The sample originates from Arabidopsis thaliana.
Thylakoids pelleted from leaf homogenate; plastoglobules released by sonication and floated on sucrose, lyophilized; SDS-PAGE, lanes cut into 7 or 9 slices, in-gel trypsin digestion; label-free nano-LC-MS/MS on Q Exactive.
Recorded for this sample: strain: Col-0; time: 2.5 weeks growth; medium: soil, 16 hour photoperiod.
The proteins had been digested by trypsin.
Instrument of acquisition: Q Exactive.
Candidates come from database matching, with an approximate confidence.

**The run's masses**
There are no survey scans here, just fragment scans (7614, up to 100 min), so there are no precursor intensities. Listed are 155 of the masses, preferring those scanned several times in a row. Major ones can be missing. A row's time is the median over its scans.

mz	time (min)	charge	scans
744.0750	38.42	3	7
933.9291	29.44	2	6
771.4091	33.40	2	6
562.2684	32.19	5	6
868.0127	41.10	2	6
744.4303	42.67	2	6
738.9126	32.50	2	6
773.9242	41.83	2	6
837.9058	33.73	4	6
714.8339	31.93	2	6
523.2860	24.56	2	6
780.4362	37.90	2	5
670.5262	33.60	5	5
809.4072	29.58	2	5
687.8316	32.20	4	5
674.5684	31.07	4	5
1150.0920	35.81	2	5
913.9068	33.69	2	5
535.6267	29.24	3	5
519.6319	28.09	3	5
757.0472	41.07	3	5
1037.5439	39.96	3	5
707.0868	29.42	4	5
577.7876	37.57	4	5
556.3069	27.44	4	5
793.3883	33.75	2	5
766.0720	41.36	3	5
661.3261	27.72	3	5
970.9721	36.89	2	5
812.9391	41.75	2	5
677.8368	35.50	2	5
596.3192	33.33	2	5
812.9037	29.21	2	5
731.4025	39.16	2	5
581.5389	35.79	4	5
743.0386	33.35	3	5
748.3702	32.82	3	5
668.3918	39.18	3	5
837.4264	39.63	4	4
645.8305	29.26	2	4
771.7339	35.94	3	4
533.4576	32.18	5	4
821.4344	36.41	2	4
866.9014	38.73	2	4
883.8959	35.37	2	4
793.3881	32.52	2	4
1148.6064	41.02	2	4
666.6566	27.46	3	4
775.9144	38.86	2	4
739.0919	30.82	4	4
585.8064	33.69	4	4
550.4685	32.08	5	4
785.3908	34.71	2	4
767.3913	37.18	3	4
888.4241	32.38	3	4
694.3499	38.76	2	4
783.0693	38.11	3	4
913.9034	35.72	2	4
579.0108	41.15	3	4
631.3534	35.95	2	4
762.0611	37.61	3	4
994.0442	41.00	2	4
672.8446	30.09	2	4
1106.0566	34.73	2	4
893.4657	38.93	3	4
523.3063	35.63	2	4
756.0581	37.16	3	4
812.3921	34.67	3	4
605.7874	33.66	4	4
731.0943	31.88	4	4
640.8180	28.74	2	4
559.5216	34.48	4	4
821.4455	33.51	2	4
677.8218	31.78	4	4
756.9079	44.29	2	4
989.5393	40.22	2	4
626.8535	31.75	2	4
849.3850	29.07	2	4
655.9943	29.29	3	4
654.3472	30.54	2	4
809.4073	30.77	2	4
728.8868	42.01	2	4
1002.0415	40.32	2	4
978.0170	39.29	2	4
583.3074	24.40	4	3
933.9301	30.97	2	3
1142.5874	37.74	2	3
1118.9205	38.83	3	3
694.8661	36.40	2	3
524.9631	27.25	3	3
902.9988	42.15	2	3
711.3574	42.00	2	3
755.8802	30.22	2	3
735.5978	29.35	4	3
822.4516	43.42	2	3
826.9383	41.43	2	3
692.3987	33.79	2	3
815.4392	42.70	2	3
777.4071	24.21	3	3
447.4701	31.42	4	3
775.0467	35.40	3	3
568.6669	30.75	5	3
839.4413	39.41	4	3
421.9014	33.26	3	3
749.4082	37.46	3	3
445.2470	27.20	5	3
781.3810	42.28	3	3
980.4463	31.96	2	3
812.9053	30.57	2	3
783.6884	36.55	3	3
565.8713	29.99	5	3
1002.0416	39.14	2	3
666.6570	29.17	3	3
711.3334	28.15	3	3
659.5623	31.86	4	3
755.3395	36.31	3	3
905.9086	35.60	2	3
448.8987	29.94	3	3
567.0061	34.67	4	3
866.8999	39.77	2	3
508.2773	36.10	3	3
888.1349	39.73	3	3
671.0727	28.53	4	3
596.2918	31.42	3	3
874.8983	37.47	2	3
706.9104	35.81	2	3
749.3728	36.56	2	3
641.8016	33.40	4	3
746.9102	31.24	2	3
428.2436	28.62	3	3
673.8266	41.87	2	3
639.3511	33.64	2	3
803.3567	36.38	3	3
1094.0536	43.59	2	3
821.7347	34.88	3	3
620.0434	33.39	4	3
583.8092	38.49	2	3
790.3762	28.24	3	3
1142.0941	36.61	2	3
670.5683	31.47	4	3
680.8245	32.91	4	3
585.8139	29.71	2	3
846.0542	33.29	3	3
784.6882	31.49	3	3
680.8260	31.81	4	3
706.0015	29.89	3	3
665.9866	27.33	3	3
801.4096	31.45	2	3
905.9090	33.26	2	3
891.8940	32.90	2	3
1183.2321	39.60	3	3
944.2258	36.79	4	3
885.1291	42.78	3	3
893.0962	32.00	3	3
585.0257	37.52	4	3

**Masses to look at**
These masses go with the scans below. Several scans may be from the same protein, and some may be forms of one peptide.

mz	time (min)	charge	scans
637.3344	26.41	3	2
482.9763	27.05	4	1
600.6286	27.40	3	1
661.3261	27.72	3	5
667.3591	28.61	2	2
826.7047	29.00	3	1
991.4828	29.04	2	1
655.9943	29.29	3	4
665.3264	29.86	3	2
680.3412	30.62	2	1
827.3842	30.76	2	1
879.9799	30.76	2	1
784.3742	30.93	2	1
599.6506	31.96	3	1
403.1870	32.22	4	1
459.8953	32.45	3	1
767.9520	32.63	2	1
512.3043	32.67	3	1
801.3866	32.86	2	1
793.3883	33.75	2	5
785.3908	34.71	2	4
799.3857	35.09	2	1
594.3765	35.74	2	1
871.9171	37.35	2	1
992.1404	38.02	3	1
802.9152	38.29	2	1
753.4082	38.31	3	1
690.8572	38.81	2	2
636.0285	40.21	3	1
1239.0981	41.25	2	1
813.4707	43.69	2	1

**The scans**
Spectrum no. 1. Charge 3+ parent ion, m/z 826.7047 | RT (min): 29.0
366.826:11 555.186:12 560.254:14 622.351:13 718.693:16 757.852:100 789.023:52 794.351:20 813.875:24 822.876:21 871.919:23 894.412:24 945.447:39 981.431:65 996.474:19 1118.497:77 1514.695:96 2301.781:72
Identified fragments:
- 894.412: y8+
- 981.431: y9+ +S
- 1118.497: y10+ +H
- 1514.695: y14+
- 757.852: y14++
- 871.919: y16++ +VE
- 945.447: y17++ +F
- 813.875: y15-NH3++
Rank 1: NPM[+15.9949]ETFVEPEAVHSSVDESTEK
Estimated probability: 0.90
Other candidates: none
From: Probable protein phosphatase 2C 62 (At4g33500, Q93V88)

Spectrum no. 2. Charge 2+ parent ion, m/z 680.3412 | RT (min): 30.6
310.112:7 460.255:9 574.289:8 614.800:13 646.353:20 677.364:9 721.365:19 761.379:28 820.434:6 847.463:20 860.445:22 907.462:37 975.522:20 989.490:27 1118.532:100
Identified fragments:
- 460.255: y4+
- 646.353: y6+ +SV
- 761.379: y7+ +D
- 860.445: y8+ +V
- 989.490: y9+ +E
- 1118.532: y10+ +E
- 614.800: y11-H2O++
Rank 1: LQEEVDSVIGDR
Estimated probability: 0.99
Other candidates: none
From: Protein LUTEIN DEFICIENT 5, chloroplastic (CYP97A3, Q93VK5)

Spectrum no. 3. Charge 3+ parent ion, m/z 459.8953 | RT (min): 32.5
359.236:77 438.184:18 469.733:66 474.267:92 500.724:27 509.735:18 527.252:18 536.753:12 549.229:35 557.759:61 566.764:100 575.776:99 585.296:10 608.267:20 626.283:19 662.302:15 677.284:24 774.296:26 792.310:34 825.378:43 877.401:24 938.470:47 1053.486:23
Identified fragments:
- 359.236: y3+ +LAR
- 626.283: y5+ +QD[+23.9581]
- 825.378: y8+ +GAA
- 938.470: y9+ +L
- 469.733: y9++
- 1053.486: y10+ +D
- 527.252: y10++
- 575.776: y11++ +P
- 608.267: y5-H2O+
- 566.764: y11-H2O++
Rank 1: AGVPDLGAAQDLAR and an aluminium ion in place of three protons (+23.958 Da), position not fixed by the fragments
Estimated probability: 0.40
Other candidates: none
From: Protein PLASTID TRANSCRIPTIONALLY ACTIVE 16, chloroplastic (PTAC16, Q9STF2), if the peptide is right

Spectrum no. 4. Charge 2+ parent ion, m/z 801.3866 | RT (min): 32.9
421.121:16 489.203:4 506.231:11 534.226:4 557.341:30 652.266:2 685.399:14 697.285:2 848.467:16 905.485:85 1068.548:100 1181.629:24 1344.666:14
Identified fragments:
- 557.341: y5+
- 685.399: y6+ +Q
- 848.467: y7+ +Y
- 905.485: y8+ +G
- 1068.548: y9+ +Y
- 1181.629: y10+ +L
- 1344.666: y11+ +M[+31.9898]
- 534.226: b5+
- 697.285: b6+ +Y
- 506.231: a5+
Rank 1: AGEM[+31.9898]LYGYQPLATR
Estimated probability: 0.90
Other candidates: none
From: Allene oxide synthase, chloroplastic (CYP74A, Q96242)

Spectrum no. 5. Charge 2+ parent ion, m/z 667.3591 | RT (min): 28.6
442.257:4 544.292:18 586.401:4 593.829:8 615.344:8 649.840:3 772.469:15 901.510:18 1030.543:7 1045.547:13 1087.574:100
Identified fragments:
- 586.401: y4+
- 772.469: y6+ +GE
- 901.510: y7+ +E
- 1030.543: y8+ +E
- 1087.574: y9+ +G
- 544.292: y9++
- 593.829: y10++ +V
- 442.257: y7-H2O++
Rank 1: FVGEEGEK[+57.0215]LLR
Estimated probability: 0.70
Other candidates: none
From: Allene oxide synthase, chloroplastic (CYP74A, Q96242), if the peptide is right

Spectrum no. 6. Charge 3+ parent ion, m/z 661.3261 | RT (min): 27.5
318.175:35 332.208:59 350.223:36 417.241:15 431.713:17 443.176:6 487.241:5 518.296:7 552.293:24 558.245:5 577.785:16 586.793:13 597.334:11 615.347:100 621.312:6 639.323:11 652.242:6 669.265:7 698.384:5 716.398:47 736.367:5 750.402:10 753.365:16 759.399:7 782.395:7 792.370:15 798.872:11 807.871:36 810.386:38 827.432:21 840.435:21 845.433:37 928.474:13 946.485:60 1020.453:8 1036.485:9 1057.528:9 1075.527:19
Identified fragments:
- 318.175: y3+ +GNK
- 417.241: y4+ +V
- 518.296: y5+ +T
- 615.347: y6+ +P
- 716.398: y7+ +T
- 845.433: y8+ +E
- 946.485: y9+ +T
- 1075.527: y10+ +E
- 586.793: y11++ +P
- 350.223: b3+ +HVL
- 552.293: b4+ +W[+15.9949]
- 639.323: b5+ +S
- 753.365: b6+ +N
- 810.386: b7+ +G
- 1036.485: b9+ +PE
- 597.334: y6-H2O+
- 698.384: y7-H2O+
- 827.432: y8-H2O+
- 928.474: y9-H2O+
- 1057.528: y10-H2O+
- 577.785: y11-H2O++
- 807.871: y15-H2O++
- 332.208: b3-H2O+
- 621.312: b5-H2O+
- 792.370: b7-H2O+
- 782.395: a7+
- 558.245: internal PETET
Rank 1: HVLW[+15.9949]SNGPETETPTVGNK
Estimated probability: 0.75
Other candidates: none
From: Allene oxide synthase, chloroplastic (CYP74A, Q96242), if the peptide is right

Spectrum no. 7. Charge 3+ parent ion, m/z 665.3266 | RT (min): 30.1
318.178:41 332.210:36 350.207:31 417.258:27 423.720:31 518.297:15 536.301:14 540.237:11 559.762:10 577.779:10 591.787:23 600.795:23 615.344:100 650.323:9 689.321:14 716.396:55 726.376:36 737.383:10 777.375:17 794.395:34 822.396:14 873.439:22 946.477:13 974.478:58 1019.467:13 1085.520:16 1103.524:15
Identified fragments:
- 318.178: y3+ +GNK
- 518.297: y5+ +TV
- 615.344: y6+ +P
- 716.396: y7+ +T
- 974.478: y9+ +T[+27.9949]E
- 1103.524: y10+ +E
- 600.795: y11++ +P
- 536.301: b4+
- 737.383: b6+ +SN
- 794.395: b7+ +G
- 1085.520: y10-H2O+
- 591.787: y11-H2O++
- 332.210: b3-H2O+
- 777.375: b7-NH3+
- 873.439: b8-H2O+
Rank 1: HVLWSNGPET[+27.9949]ETPTVGNK
Estimated probability: 0.75
Other candidates: HVLWSNGPETET[+27.9949]PTVGNK (prob. 0.05)
The doubt is over which residue is modified.
From: Allene oxide synthase, chloroplastic (CYP74A, Q96242), if the peptide is right

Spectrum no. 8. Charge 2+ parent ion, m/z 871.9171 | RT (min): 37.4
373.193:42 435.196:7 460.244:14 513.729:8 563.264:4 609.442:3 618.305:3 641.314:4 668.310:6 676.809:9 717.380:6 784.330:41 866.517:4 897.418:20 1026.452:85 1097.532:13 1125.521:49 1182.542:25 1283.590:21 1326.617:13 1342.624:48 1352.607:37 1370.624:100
Identified fragments:
- 460.244: y5+
- 618.305: y7+ +GT
- 717.380: y8+ +V
- 435.196: b3+ +RYD
- 784.330: b6+ +SFD
- 897.418: b7+ +I
- 1026.452: b8+ +E
- 513.729: b8++
- 1125.521: b9+ +V
- 563.264: b9++
- 1182.542: b10+ +G
- 1283.590: b11+ +T
- 1370.624: b12+ +S
- 1352.607: b12-H2O+
- 676.809: b12-H2O++
- 1097.532: a9+
- 1342.624: a12+
Rank 1: RYDSFDIEVGTSPLGS
Estimated probability: 0.99
Other candidates: none
From: Allene oxide synthase, chloroplastic (CYP74A, Q96242)

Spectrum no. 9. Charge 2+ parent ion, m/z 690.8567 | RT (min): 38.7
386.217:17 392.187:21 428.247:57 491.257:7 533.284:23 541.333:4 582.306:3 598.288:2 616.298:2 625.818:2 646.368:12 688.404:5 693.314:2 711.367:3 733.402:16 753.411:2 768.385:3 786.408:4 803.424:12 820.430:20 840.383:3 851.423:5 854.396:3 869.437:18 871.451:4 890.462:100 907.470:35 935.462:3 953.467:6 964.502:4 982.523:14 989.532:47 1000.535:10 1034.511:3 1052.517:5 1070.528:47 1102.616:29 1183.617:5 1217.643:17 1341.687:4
Identified fragments:
- 428.247: y4+
- 541.333: y5+ +L
- 688.404: y6+ +F
- 803.424: y7+ +D
- 890.462: y8+ +S
- 989.532: y9+ +V
- 1102.616: y10+ +L
- 1217.643: y11+ +D
- 392.187: b3+ +YDL
- 491.257: b4+ +V
- 693.314: b6+ +SD
- 840.383: b7+ +F
- 953.467: b8+ +L
- 786.408: y7-NH3+
- 935.462: b8-H2O+
Rank 1: YDLVSDFLPPSK
Estimated probability: 0.99
Other candidates: none
From: Phytyl ester synthase 1, chloroplastic (PES1, Q9ZVN2)
Another precursor seems to contribute: TQGVETLGTIYSSSLFPNR (3+, m/z 690.69): y3+ 386.217, y4+ 533.284, b6+ 616.298, y5+ 646.368, y6+ 733.402, y7+ 820.430, y8+ 907.470, b10+ 1000.535, y9+ 1070.528, y10+ 1183.617, y12+ 1341.687

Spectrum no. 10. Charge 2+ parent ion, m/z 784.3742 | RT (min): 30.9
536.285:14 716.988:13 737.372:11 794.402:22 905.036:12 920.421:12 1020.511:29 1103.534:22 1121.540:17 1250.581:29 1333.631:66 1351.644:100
Identified fragments:
- 737.372: b6+
- 794.402: b7+ +G
- 1121.540: b10+ +PET
- 1250.581: b11+ +E
- 1351.644: b12+ +T
- 1103.534: b10-H2O+
- 1333.631: b12-H2O+
Rank 1: HVLWSNGPETETPT
Estimated probability: 0.90
Other candidates: none
From: Allene oxide synthase, chloroplastic (CYP74A, Q96242)

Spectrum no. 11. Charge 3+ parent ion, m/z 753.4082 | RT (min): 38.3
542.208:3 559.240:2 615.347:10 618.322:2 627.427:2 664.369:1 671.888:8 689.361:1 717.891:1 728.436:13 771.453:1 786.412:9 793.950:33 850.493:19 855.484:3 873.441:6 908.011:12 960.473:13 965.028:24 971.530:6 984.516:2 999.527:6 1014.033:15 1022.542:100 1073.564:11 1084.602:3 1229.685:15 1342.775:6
Identified fragments: no assignments
Rank 1: no reliable match

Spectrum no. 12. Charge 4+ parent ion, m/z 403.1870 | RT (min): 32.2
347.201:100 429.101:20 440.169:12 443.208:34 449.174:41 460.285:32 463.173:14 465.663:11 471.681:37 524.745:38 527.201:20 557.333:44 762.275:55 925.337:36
Identified fragments:
- 347.201: y3+ +ATR
- 460.285: y4+ +L
- 557.333: y5+ +P
- 429.101: b4+
- 762.275: b7+ +LYG
- 925.337: b8+ +Y
Rank 1: AGEM[+15.9949]LYGYQPLATR plus an aluminium ion in place of three protons (+23.958 Da), site not determined
Estimated probability: 0.40
Other candidates: none
From: Allene oxide synthase, chloroplastic (CYP74A, Q96242), if the peptide is right

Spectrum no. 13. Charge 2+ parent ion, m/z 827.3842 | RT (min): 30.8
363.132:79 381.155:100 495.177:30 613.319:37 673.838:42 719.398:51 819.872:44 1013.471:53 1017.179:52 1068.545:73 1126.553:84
Identified fragments:
- 1013.471: y9+
- 1126.553: y10+ +L
- 381.155: b3+ +ENH
Rank 1: ENHFLDDGAYM[+15.9949]VVK
Estimated probability: 0.60
Other candidates: none
From: phosphoglucomutase (alpha-D-glucose-1,6-bisphosphate-dependent) (AT9943_LOCUS5174, A0A7G2E3S3), if the peptide is right

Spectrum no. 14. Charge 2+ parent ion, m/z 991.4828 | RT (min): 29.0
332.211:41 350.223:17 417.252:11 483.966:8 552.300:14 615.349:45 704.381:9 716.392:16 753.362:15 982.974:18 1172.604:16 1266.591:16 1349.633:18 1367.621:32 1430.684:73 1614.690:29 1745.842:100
Identified fragments:
- 417.252: y4+
- 615.349: y6+ +PT
- 716.392: y7+ +T
- 1172.604: y11+
- 1430.684: y14+ +SNG
- 1745.842: y16+ +LW[+15.9949]
- 350.223: b3+ +HVL
- 552.300: b4+ +W[+15.9949]
- 753.362: b6+ +SN
- 1266.591: b11+
- 1367.621: b12+ +T
- 332.211: b3-H2O+
- 1349.633: b12-H2O+
- 982.974: prec-NH3++
Rank 1: HVLW[+15.9949]SNGPETETPTVGNK
Estimated probability: 0.40
Other candidates: none
From: Allene oxide synthase, chloroplastic (CYP74A, Q96242), if the peptide is right

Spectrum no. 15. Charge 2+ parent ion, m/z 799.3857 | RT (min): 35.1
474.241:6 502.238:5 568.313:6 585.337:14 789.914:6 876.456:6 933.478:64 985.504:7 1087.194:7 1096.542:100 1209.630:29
Identified fragments:
- 585.337: y5+
- 876.456: y7+ +YQ
- 933.478: y8+ +G
- 1096.542: y9+ +Y
- 1209.630: y10+ +L
- 502.238: b5+
- 568.313: y5-NH3+
- 474.241: a5+
Rank 1: AGEMLYGYQPLAT[+27.9949]R
Estimated probability: 0.35
Other candidates: none
From: Allene oxide synthase, chloroplastic (CYP74A, Q96242), if the peptide is right

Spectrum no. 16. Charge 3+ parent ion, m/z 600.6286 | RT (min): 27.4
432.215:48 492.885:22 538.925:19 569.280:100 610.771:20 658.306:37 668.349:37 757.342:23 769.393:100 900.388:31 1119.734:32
Identified fragments:
- 432.215: y4+
- 569.280: y5+ +H
- 668.349: y6+ +V
- 769.393: y7+ +T
- 658.306: y13++
- 900.388: b9-H2O+
Rank 1: HSFLSSDGSLTVHAGER
Estimated probability: 0.90
Other candidates: none
From: Cystathionine gamma-synthase 1, chloroplastic (CGS1, P55217)

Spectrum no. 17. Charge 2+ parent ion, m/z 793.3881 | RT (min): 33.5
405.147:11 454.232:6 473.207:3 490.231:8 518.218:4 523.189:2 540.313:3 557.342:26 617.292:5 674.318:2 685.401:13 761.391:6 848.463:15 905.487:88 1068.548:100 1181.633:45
Compared with scan 4, the neutral mass is about 16.00 Da lighter. The peaks in common include that scan's y5+, y6+, y7+, y8+, y9+ and y10+.
Identified fragments:
- 557.342: y5+
- 685.401: y6+ +Q
- 848.463: y7+ +Y
- 905.487: y8+ +G
- 1068.548: y9+ +Y
- 1181.633: y10+ +L
- 405.147: b4+
- 540.313: y5-NH3+
- 454.232: b5-CH4SO+
- 617.292: b6-CH4SO+
- 674.318: b7-CH4SO+
- 761.391: prec-CH4SO++
Rank 1: AGEM[+15.9949]LYGYQPLATR
Estimated probability: 0.90
Other candidates: none
From: Allene oxide synthase, chloroplastic (CYP74A, Q96242)

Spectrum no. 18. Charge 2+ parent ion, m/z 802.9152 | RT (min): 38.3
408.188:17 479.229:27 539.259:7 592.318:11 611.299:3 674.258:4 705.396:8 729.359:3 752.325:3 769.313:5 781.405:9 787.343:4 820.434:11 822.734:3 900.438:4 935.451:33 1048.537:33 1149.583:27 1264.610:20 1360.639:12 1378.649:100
Identified fragments:
- 408.188: y3+ +TC[+57.0215]K
- 479.229: y4+ +A
- 592.318: y5+ +I
- 705.396: y6+ +L
- 820.434: y7+ +D
- 935.451: y8+ +D
- 1048.537: y9+ +L
- 1149.583: y10+ +T
- 1264.610: y11+ +D
- 1378.649: y12+ +N
- 900.438: b8+
- 1360.639: y12-H2O+
Rank 1: LINDTLDDLIATC[+57.0215]K
Estimated probability: 0.99
Other candidates: none
From: Protein LUTEIN DEFICIENT 5, chloroplastic (CYP97A3, Q93VK5)

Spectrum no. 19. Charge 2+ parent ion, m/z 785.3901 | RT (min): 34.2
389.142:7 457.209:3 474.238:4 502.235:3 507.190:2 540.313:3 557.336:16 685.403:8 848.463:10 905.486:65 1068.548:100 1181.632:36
Relative to scan 17, this peptide measures about 16.00 Da lighter. The peaks in common include scan 17's y5+, y6+, y7+, y8+, y9+ and y10+.
Identified fragments:
- 557.336: y5+
- 685.403: y6+ +Q
- 848.463: y7+ +Y
- 905.486: y8+ +G
- 1068.548: y9+ +Y
- 1181.632: y10+ +L
- 502.235: b5+
- 540.313: y5-NH3+
- 474.238: a5+
Rank 1: AGEMLYGYQPLATR
Estimated probability: 0.90
Other candidates: none
From: Allene oxide synthase, chloroplastic (CYP74A, Q96242)

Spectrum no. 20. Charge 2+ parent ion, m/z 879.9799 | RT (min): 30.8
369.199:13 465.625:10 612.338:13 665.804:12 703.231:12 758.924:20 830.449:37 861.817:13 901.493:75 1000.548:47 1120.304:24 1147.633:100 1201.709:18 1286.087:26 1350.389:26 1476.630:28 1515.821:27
Identified fragments:
- 830.449: y9+
- 901.493: y10+ +A
- 1000.548: y11+ +V
- 1147.633: y12+ +F
- 1515.821: y16+
- 612.338: b6+
Rank 1: KDPGTIFVAGATGQAGIR
Estimated probability: 0.90
Other candidates: none
From: Protein PLASTID TRANSCRIPTIONALLY ACTIVE 16, chloroplastic (PTAC16, Q9STF2)

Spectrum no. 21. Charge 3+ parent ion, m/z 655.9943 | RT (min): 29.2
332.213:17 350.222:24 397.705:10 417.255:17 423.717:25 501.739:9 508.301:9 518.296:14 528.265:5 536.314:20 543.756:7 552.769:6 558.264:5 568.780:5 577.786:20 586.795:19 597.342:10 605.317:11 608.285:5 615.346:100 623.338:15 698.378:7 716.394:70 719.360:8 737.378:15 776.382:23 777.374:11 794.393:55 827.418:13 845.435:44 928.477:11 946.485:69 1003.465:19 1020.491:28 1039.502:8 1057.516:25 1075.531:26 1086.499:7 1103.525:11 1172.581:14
Identified fragments:
- 518.296: y5+
- 615.346: y6+ +P
- 716.394: y7+ +T
- 845.435: y8+ +E
- 946.485: y9+ +T
- 1075.531: y10+ +E
- 1172.581: y11+ +P
- 586.795: y11++
- 350.222: b3+ +HVL
- 623.338: b5+ +WS
- 737.378: b6+ +N
- 794.393: b7+ +G
- 397.705: b7++
- 1020.491: b9+ +PE
- 597.342: y6-H2O+
- 698.378: y7-H2O+
- 827.418: y8-H2O+
- 928.477: y9-H2O+
- 1057.516: y10-H2O+
- 577.786: y11-H2O++
- 332.213: b3-H2O+
- 605.317: b5-H2O+
- 719.360: b6-H2O+
- 776.382: b7-H2O+
- 777.374: b7-NH3+
- 1003.465: b9-NH3+
- 501.739: b9-H2O++
- 1103.525: b10-H2O+
- 552.769: b10-NH3++
Rank 1: HVLWSNGPETETPTVGNK
Estimated probability: 0.99
Other candidates: none
From: Allene oxide synthase, chloroplastic (CYP74A, Q96242)

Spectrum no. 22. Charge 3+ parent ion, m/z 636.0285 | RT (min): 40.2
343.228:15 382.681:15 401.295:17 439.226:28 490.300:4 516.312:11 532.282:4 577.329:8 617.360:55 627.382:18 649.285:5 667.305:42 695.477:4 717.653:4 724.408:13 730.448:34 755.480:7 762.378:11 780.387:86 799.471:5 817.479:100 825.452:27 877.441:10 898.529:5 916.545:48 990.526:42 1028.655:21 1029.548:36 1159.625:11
Identified fragments:
- 401.295: y3+ +LIR
- 516.312: y4+ +D
- 617.360: y5+ +T
- 730.448: y6+ +L
- 817.479: y7+ +S
- 916.545: y8+ +V
- 667.305: b6+
- 780.387: b7+ +I
- 877.441: b8+ +P
- 439.226: b8++
- 990.526: b9+ +I
- 799.471: y7-H2O+
- 898.529: y8-H2O+
- 649.285: b6-H2O+
- 762.378: b7-H2O+
Rank 1: LATEHDIPIVSLTDLIR
Estimated probability: 0.99
Other candidates: none
From: Monofunctional riboflavin biosynthesis protein RIBA 3, chloroplastic (RIBA3, Q9FN89)
Another precursor seems to contribute: ELGFTFSFPVK (2+, m/z 636.34): y4+ 490.300, y6+ 724.408, y7+ 825.452, y9+ 1029.548

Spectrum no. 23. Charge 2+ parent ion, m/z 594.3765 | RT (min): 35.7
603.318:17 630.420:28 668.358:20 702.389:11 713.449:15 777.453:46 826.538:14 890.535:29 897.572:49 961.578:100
Identified fragments:
- 630.420: y6+
- 777.453: y7+ +M[+15.9949]
- 890.535: y8+ +L
- 961.578: y9+ +A
- 826.538: y8-CH4SO+
- 897.572: y9-CH4SO+
Rank 1: LIALM[+15.9949]SAIVLK
Estimated probability: 0.90
Other candidates: none
From: phosphoglucomutase (alpha-D-glucose-1,6-bisphosphate-dependent) (AT9943_LOCUS5174, A0A7G2E3S3)

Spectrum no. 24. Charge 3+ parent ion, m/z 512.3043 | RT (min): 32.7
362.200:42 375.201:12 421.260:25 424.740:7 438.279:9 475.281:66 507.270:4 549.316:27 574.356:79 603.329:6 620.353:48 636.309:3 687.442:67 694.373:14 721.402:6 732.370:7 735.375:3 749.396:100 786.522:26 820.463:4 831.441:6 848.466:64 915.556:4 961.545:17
Identified fragments:
- 362.200: y4+
- 475.281: y5+ +L
- 574.356: y6+ +V
- 687.442: y7+ +L
- 786.522: y8+ +V
- 915.556: y9+ +E
- 421.260: b4+
- 549.316: b5+ +Q
- 620.353: b6+ +A
- 749.396: b7+ +E
- 375.201: b7++
- 848.466: b8+ +V
- 424.740: b8++
- 961.545: b9+ +L
- 603.329: b6-NH3+
- 732.370: b7-NH3+
- 831.441: b8-NH3+
- 721.402: a7+
Rank 1: IHAVQAEVLVLASGK
Estimated probability: 0.99
Other candidates: none
From: Phytyl ester synthase 1, chloroplastic (PES1, Q9ZVN2)

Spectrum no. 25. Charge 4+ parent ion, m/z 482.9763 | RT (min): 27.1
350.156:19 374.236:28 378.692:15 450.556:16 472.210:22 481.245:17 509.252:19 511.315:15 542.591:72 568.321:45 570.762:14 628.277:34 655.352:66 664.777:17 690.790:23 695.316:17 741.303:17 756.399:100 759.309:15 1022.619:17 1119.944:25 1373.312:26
Identified fragments:
- 374.236: y4+
- 568.321: y6+ +GH
- 655.352: y7+ +S
- 756.399: y8+ +T
Rank 1: DGIETHLM[+15.9949]METSGHGAVK
Estimated probability: 0.40
Other candidates: DGIETHLMM[+15.9949]ETSGHGAVK (prob. 0.20)
The doubt is over which residue is modified.
From: phosphoglucomutase (alpha-D-glucose-1,6-bisphosphate-dependent) (AT9943_LOCUS5174, A0A7G2E3S3), if the peptide is right

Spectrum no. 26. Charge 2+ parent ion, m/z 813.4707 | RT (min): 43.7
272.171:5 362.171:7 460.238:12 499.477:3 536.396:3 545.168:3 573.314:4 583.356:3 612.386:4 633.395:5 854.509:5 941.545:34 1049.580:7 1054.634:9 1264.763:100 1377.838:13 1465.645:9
Identified fragments:
- 272.171: y2+ +PR
- 612.386: y6+
- 854.509: y8+ +EL
- 941.545: y9+ +S
- 1054.634: y10+ +L
- 1264.763: y12+ +PL
- 1377.838: y13+ +L
- 362.171: b3+ +TM[+15.9949]L
Rank 1: TM[+15.9949]LPLLSELGGIIPR
Estimated probability: 0.99
Other candidates: none
From: Phytyl ester synthase 1, chloroplastic (PES1, Q9ZVN2)

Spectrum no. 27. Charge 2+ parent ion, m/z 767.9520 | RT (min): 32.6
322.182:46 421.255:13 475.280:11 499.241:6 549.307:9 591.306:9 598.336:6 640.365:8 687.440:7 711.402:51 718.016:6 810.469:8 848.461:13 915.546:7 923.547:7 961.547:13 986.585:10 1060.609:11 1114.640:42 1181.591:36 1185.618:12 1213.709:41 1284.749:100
Same neutral mass as scan 24, at another charge and at about the same time. The peaks in common include that scan's b4+, b5+, b8+, b9+, y5+, y7+ and y9+.
Identified fragments:
- 475.280: y5+
- 687.440: y7+ +LV
- 915.546: y9+ +EV
- 986.585: y10+ +A
- 1114.640: y11+ +Q
- 1213.709: y12+ +V
- 1284.749: y13+ +A
- 711.402: y14++ +H
- 322.182: b3+ +IHA
- 421.255: b4+ +V
- 549.307: b5+ +Q
- 848.461: b8+ +AEV
- 961.547: b9+ +L
- 1060.609: b10+ +V
Rank 1: IHAVQAEVLVLASGK
Estimated probability: 0.99
Other candidates: none
From: Phytyl ester synthase 1, chloroplastic (PES1, Q9ZVN2)

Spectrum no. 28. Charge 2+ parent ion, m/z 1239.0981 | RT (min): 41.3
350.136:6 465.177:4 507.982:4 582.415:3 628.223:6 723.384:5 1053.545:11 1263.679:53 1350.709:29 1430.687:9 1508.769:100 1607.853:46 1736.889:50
Identified fragments:
- 723.384: y6+
- 1053.545: y10+
- 1263.679: y12+ +PL
- 1350.709: y13+ +S
- 1508.769: y15+ +GT
- 1607.853: y16+ +V
- 1736.889: y17+ +E
- 628.223: b5+
- 350.136: internal DSF
Rank 1: YDSFDIEVGTSPLGSSVNFSSLR
Estimated probability: 0.90
Other candidates: none
From: Allene oxide synthase, chloroplastic (CYP74A, Q96242)

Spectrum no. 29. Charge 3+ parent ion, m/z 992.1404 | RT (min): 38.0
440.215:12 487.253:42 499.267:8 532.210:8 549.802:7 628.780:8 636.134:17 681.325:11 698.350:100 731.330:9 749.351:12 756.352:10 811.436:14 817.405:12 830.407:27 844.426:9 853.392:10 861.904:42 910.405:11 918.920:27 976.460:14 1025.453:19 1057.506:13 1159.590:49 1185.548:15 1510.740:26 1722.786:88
Identified fragments:
- 487.253: y4+
- 698.350: y6+ +PN
- 811.436: y7+ +I
- 1159.590: y10+ +PNH
- 1722.786: y15+
- 861.904: y15++
- 918.920: y16++ +N
- 749.351: b8+
- 681.325: y6-NH3+
- 853.392: y15-NH3++
- 910.405: y16-NH3++
- 440.215: b5-H2O+
- 731.330: b8-H2O+
- 844.426: b9-H2O+
Rank 1: LGADTFGSLYLNPDGM[+15.9949]FPNHIPNPENK
Estimated probability: 0.90
Other candidates: none
From: phosphoglucomutase (alpha-D-glucose-1,6-bisphosphate-dependent) (AT9943_LOCUS5174, A0A7G2E3S3)

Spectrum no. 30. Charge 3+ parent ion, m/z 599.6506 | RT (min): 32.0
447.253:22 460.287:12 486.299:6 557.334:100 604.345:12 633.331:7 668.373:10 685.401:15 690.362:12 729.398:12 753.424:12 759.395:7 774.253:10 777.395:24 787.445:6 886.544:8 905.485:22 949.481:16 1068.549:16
Against scan 19, this peptide measures about 227.16 Da heavier. Shared peaks include scan 19's y6+, y8+ and y9+. Shifted by that mass: scan 19's b5+ to 729.398 (b7+ here).
Identified fragments:
- 460.287: y4+
- 685.401: y6+ +QP
- 905.485: y8+ +GY
- 1068.549: y9+ +Y
- 729.398: b7+
- 949.481: b9+ +YG
- 668.373: y6-NH3+
Rank 1: VKAGEMLYGYQPLATR
Estimated probability: 0.90
Other candidates: none
From: Allene oxide synthase, chloroplastic (CYP74A, Q96242)

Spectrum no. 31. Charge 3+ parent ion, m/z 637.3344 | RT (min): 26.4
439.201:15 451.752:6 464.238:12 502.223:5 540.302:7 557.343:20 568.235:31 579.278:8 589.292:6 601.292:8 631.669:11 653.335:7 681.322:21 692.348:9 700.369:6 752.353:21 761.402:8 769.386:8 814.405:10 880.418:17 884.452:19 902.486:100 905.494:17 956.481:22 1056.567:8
Identified fragments:
- 464.238: y4+
- 692.348: y6+ +ID
- 902.486: y8+ +PI
- 451.752: y8++
- 439.201: b4+
- 568.235: b5+ +E
- 681.322: b6+ +I
- 752.353: b7+ +A
- 880.418: b8+ +Q
- 631.669: prec-NH3+++
- 540.302: internal PIIDT
Rank 1: HSVDEIAQKPIIDTSEK
Estimated probability: 0.99
Other candidates: none
From: Probable protein phosphatase 2C 62 (At4g33500, Q93V88)

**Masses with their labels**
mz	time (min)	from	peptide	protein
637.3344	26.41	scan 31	HSVDEIAQKPIIDTSEK	At4g33500
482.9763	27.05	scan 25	DGIETHLM[+15.9949]METSGHGAVK (only a guess)	phosphoglucomutase (alpha-D-glucose-1,6-bisphosphate-dependent) (A0A7G2E3S3), if the peptide is right
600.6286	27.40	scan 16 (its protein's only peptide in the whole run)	HSFLSSDGSLTVHAGER	CGS1 (rests on one peptide)
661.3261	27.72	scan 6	HVLW[+15.9949]SNGPETETPTVGNK (uncertain)	CYP74A, if the peptide is right
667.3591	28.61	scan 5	FVGEEGEK[+57.0215]LLR (uncertain)	CYP74A, if the peptide is right
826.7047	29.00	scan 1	NPM[+15.9949]ETFVEPEAVHSSVDESTEK	At4g33500
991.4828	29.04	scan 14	HVLW[+15.9949]SNGPETETPTVGNK (only a guess)	CYP74A, if the peptide is right
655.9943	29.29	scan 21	HVLWSNGPETETPTVGNK	CYP74A
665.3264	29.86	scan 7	HVLWSNGPET[+27.9949]ETPTVGNK (uncertain)	CYP74A, if the peptide is right
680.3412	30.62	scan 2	LQEEVDSVIGDR	CYP97A3
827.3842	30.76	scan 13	ENHFLDDGAYM[+15.9949]VVK (uncertain)	phosphoglucomutase (alpha-D-glucose-1,6-bisphosphate-dependent) (A0A7G2E3S3), if the peptide is right
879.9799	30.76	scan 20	KDPGTIFVAGATGQAGIR	PTAC16
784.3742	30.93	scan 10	HVLWSNGPETETPT	CYP74A
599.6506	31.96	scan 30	VKAGEMLYGYQPLATR	CYP74A
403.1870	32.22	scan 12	AGEM[+15.9949]LYGYQPLATR + an aluminium ion in place of three protons (+23.958 Da) (site open) (only a guess)	CYP74A, if the peptide is right
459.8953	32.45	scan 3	AGVPDLGAAQDLAR + an aluminium ion in place of three protons (+23.958 Da) (site open) (only a guess)	PTAC16, if the peptide is right
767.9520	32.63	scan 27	IHAVQAEVLVLASGK	PES1
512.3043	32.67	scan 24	IHAVQAEVLVLASGK	PES1
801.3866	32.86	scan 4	AGEM[+31.9898]LYGYQPLATR	CYP74A
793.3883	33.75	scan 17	AGEM[+15.9949]LYGYQPLATR	CYP74A
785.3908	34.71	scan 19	AGEMLYGYQPLATR	CYP74A
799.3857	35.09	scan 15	AGEMLYGYQPLAT[+27.9949]R (only a guess)	CYP74A, if the peptide is right
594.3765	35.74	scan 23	LIALM[+15.9949]SAIVLK	phosphoglucomutase (alpha-D-glucose-1,6-bisphosphate-dependent) (A0A7G2E3S3)
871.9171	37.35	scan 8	RYDSFDIEVGTSPLGS	CYP74A
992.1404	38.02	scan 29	LGADTFGSLYLNPDGM[+15.9949]FPNHIPNPENK	phosphoglucomutase (alpha-D-glucose-1,6-bisphosphate-dependent) (A0A7G2E3S3)
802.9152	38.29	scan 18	LINDTLDDLIATC[+57.0215]K	CYP97A3
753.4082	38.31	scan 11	unlabelled	-
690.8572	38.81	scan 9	YDLVSDFLPPSK	PES1
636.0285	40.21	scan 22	LATEHDIPIVSLTDLIR	RIBA3
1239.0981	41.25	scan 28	YDSFDIEVGTSPLGSSVNFSSLR	CYP74A
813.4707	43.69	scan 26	TM[+15.9949]LPLLSELGGIIPR	PES1

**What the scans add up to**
- Scans 1 and 31: 2 peptides of Probable protein phosphatase 2C 62 (At4g33500, Q93V88). These scans cover residues 368-406 of its 724 residues.
- Scans 2 and 18: 2 peptides of Protein LUTEIN DEFICIENT 5, chloroplastic (CYP97A3, Q93VK5). These scans cover residues 316-329 and 403-414 of its 595 residues.
- Scans 4, 8, 10, 17, 19, 21, 28 and 30: 6 peptides of Allene oxide synthase, chloroplastic (CYP74A, Q96242). These scans cover residues 410-425, 452-469 and 491-514 of its 518 residues. Scans 5, 6, 7, 12, 14 and 15 may belong here too.
- Scans 9, 24, 26 and 27: 3 peptides of Phytyl ester synthase 1, chloroplastic (PES1, Q9ZVN2). These scans cover residues 287-301, 322-336 and 392-403 of its 704 residues.
- Scans 23 and 29: 2 peptides of phosphoglucomutase (alpha-D-glucose-1,6-bisphosphate-dependent) (AT9943_LOCUS5174, A0A7G2E3S3). These scans cover residues 455-481 and 524-534 of its 783 residues. Scans 13 and 25 may belong here too.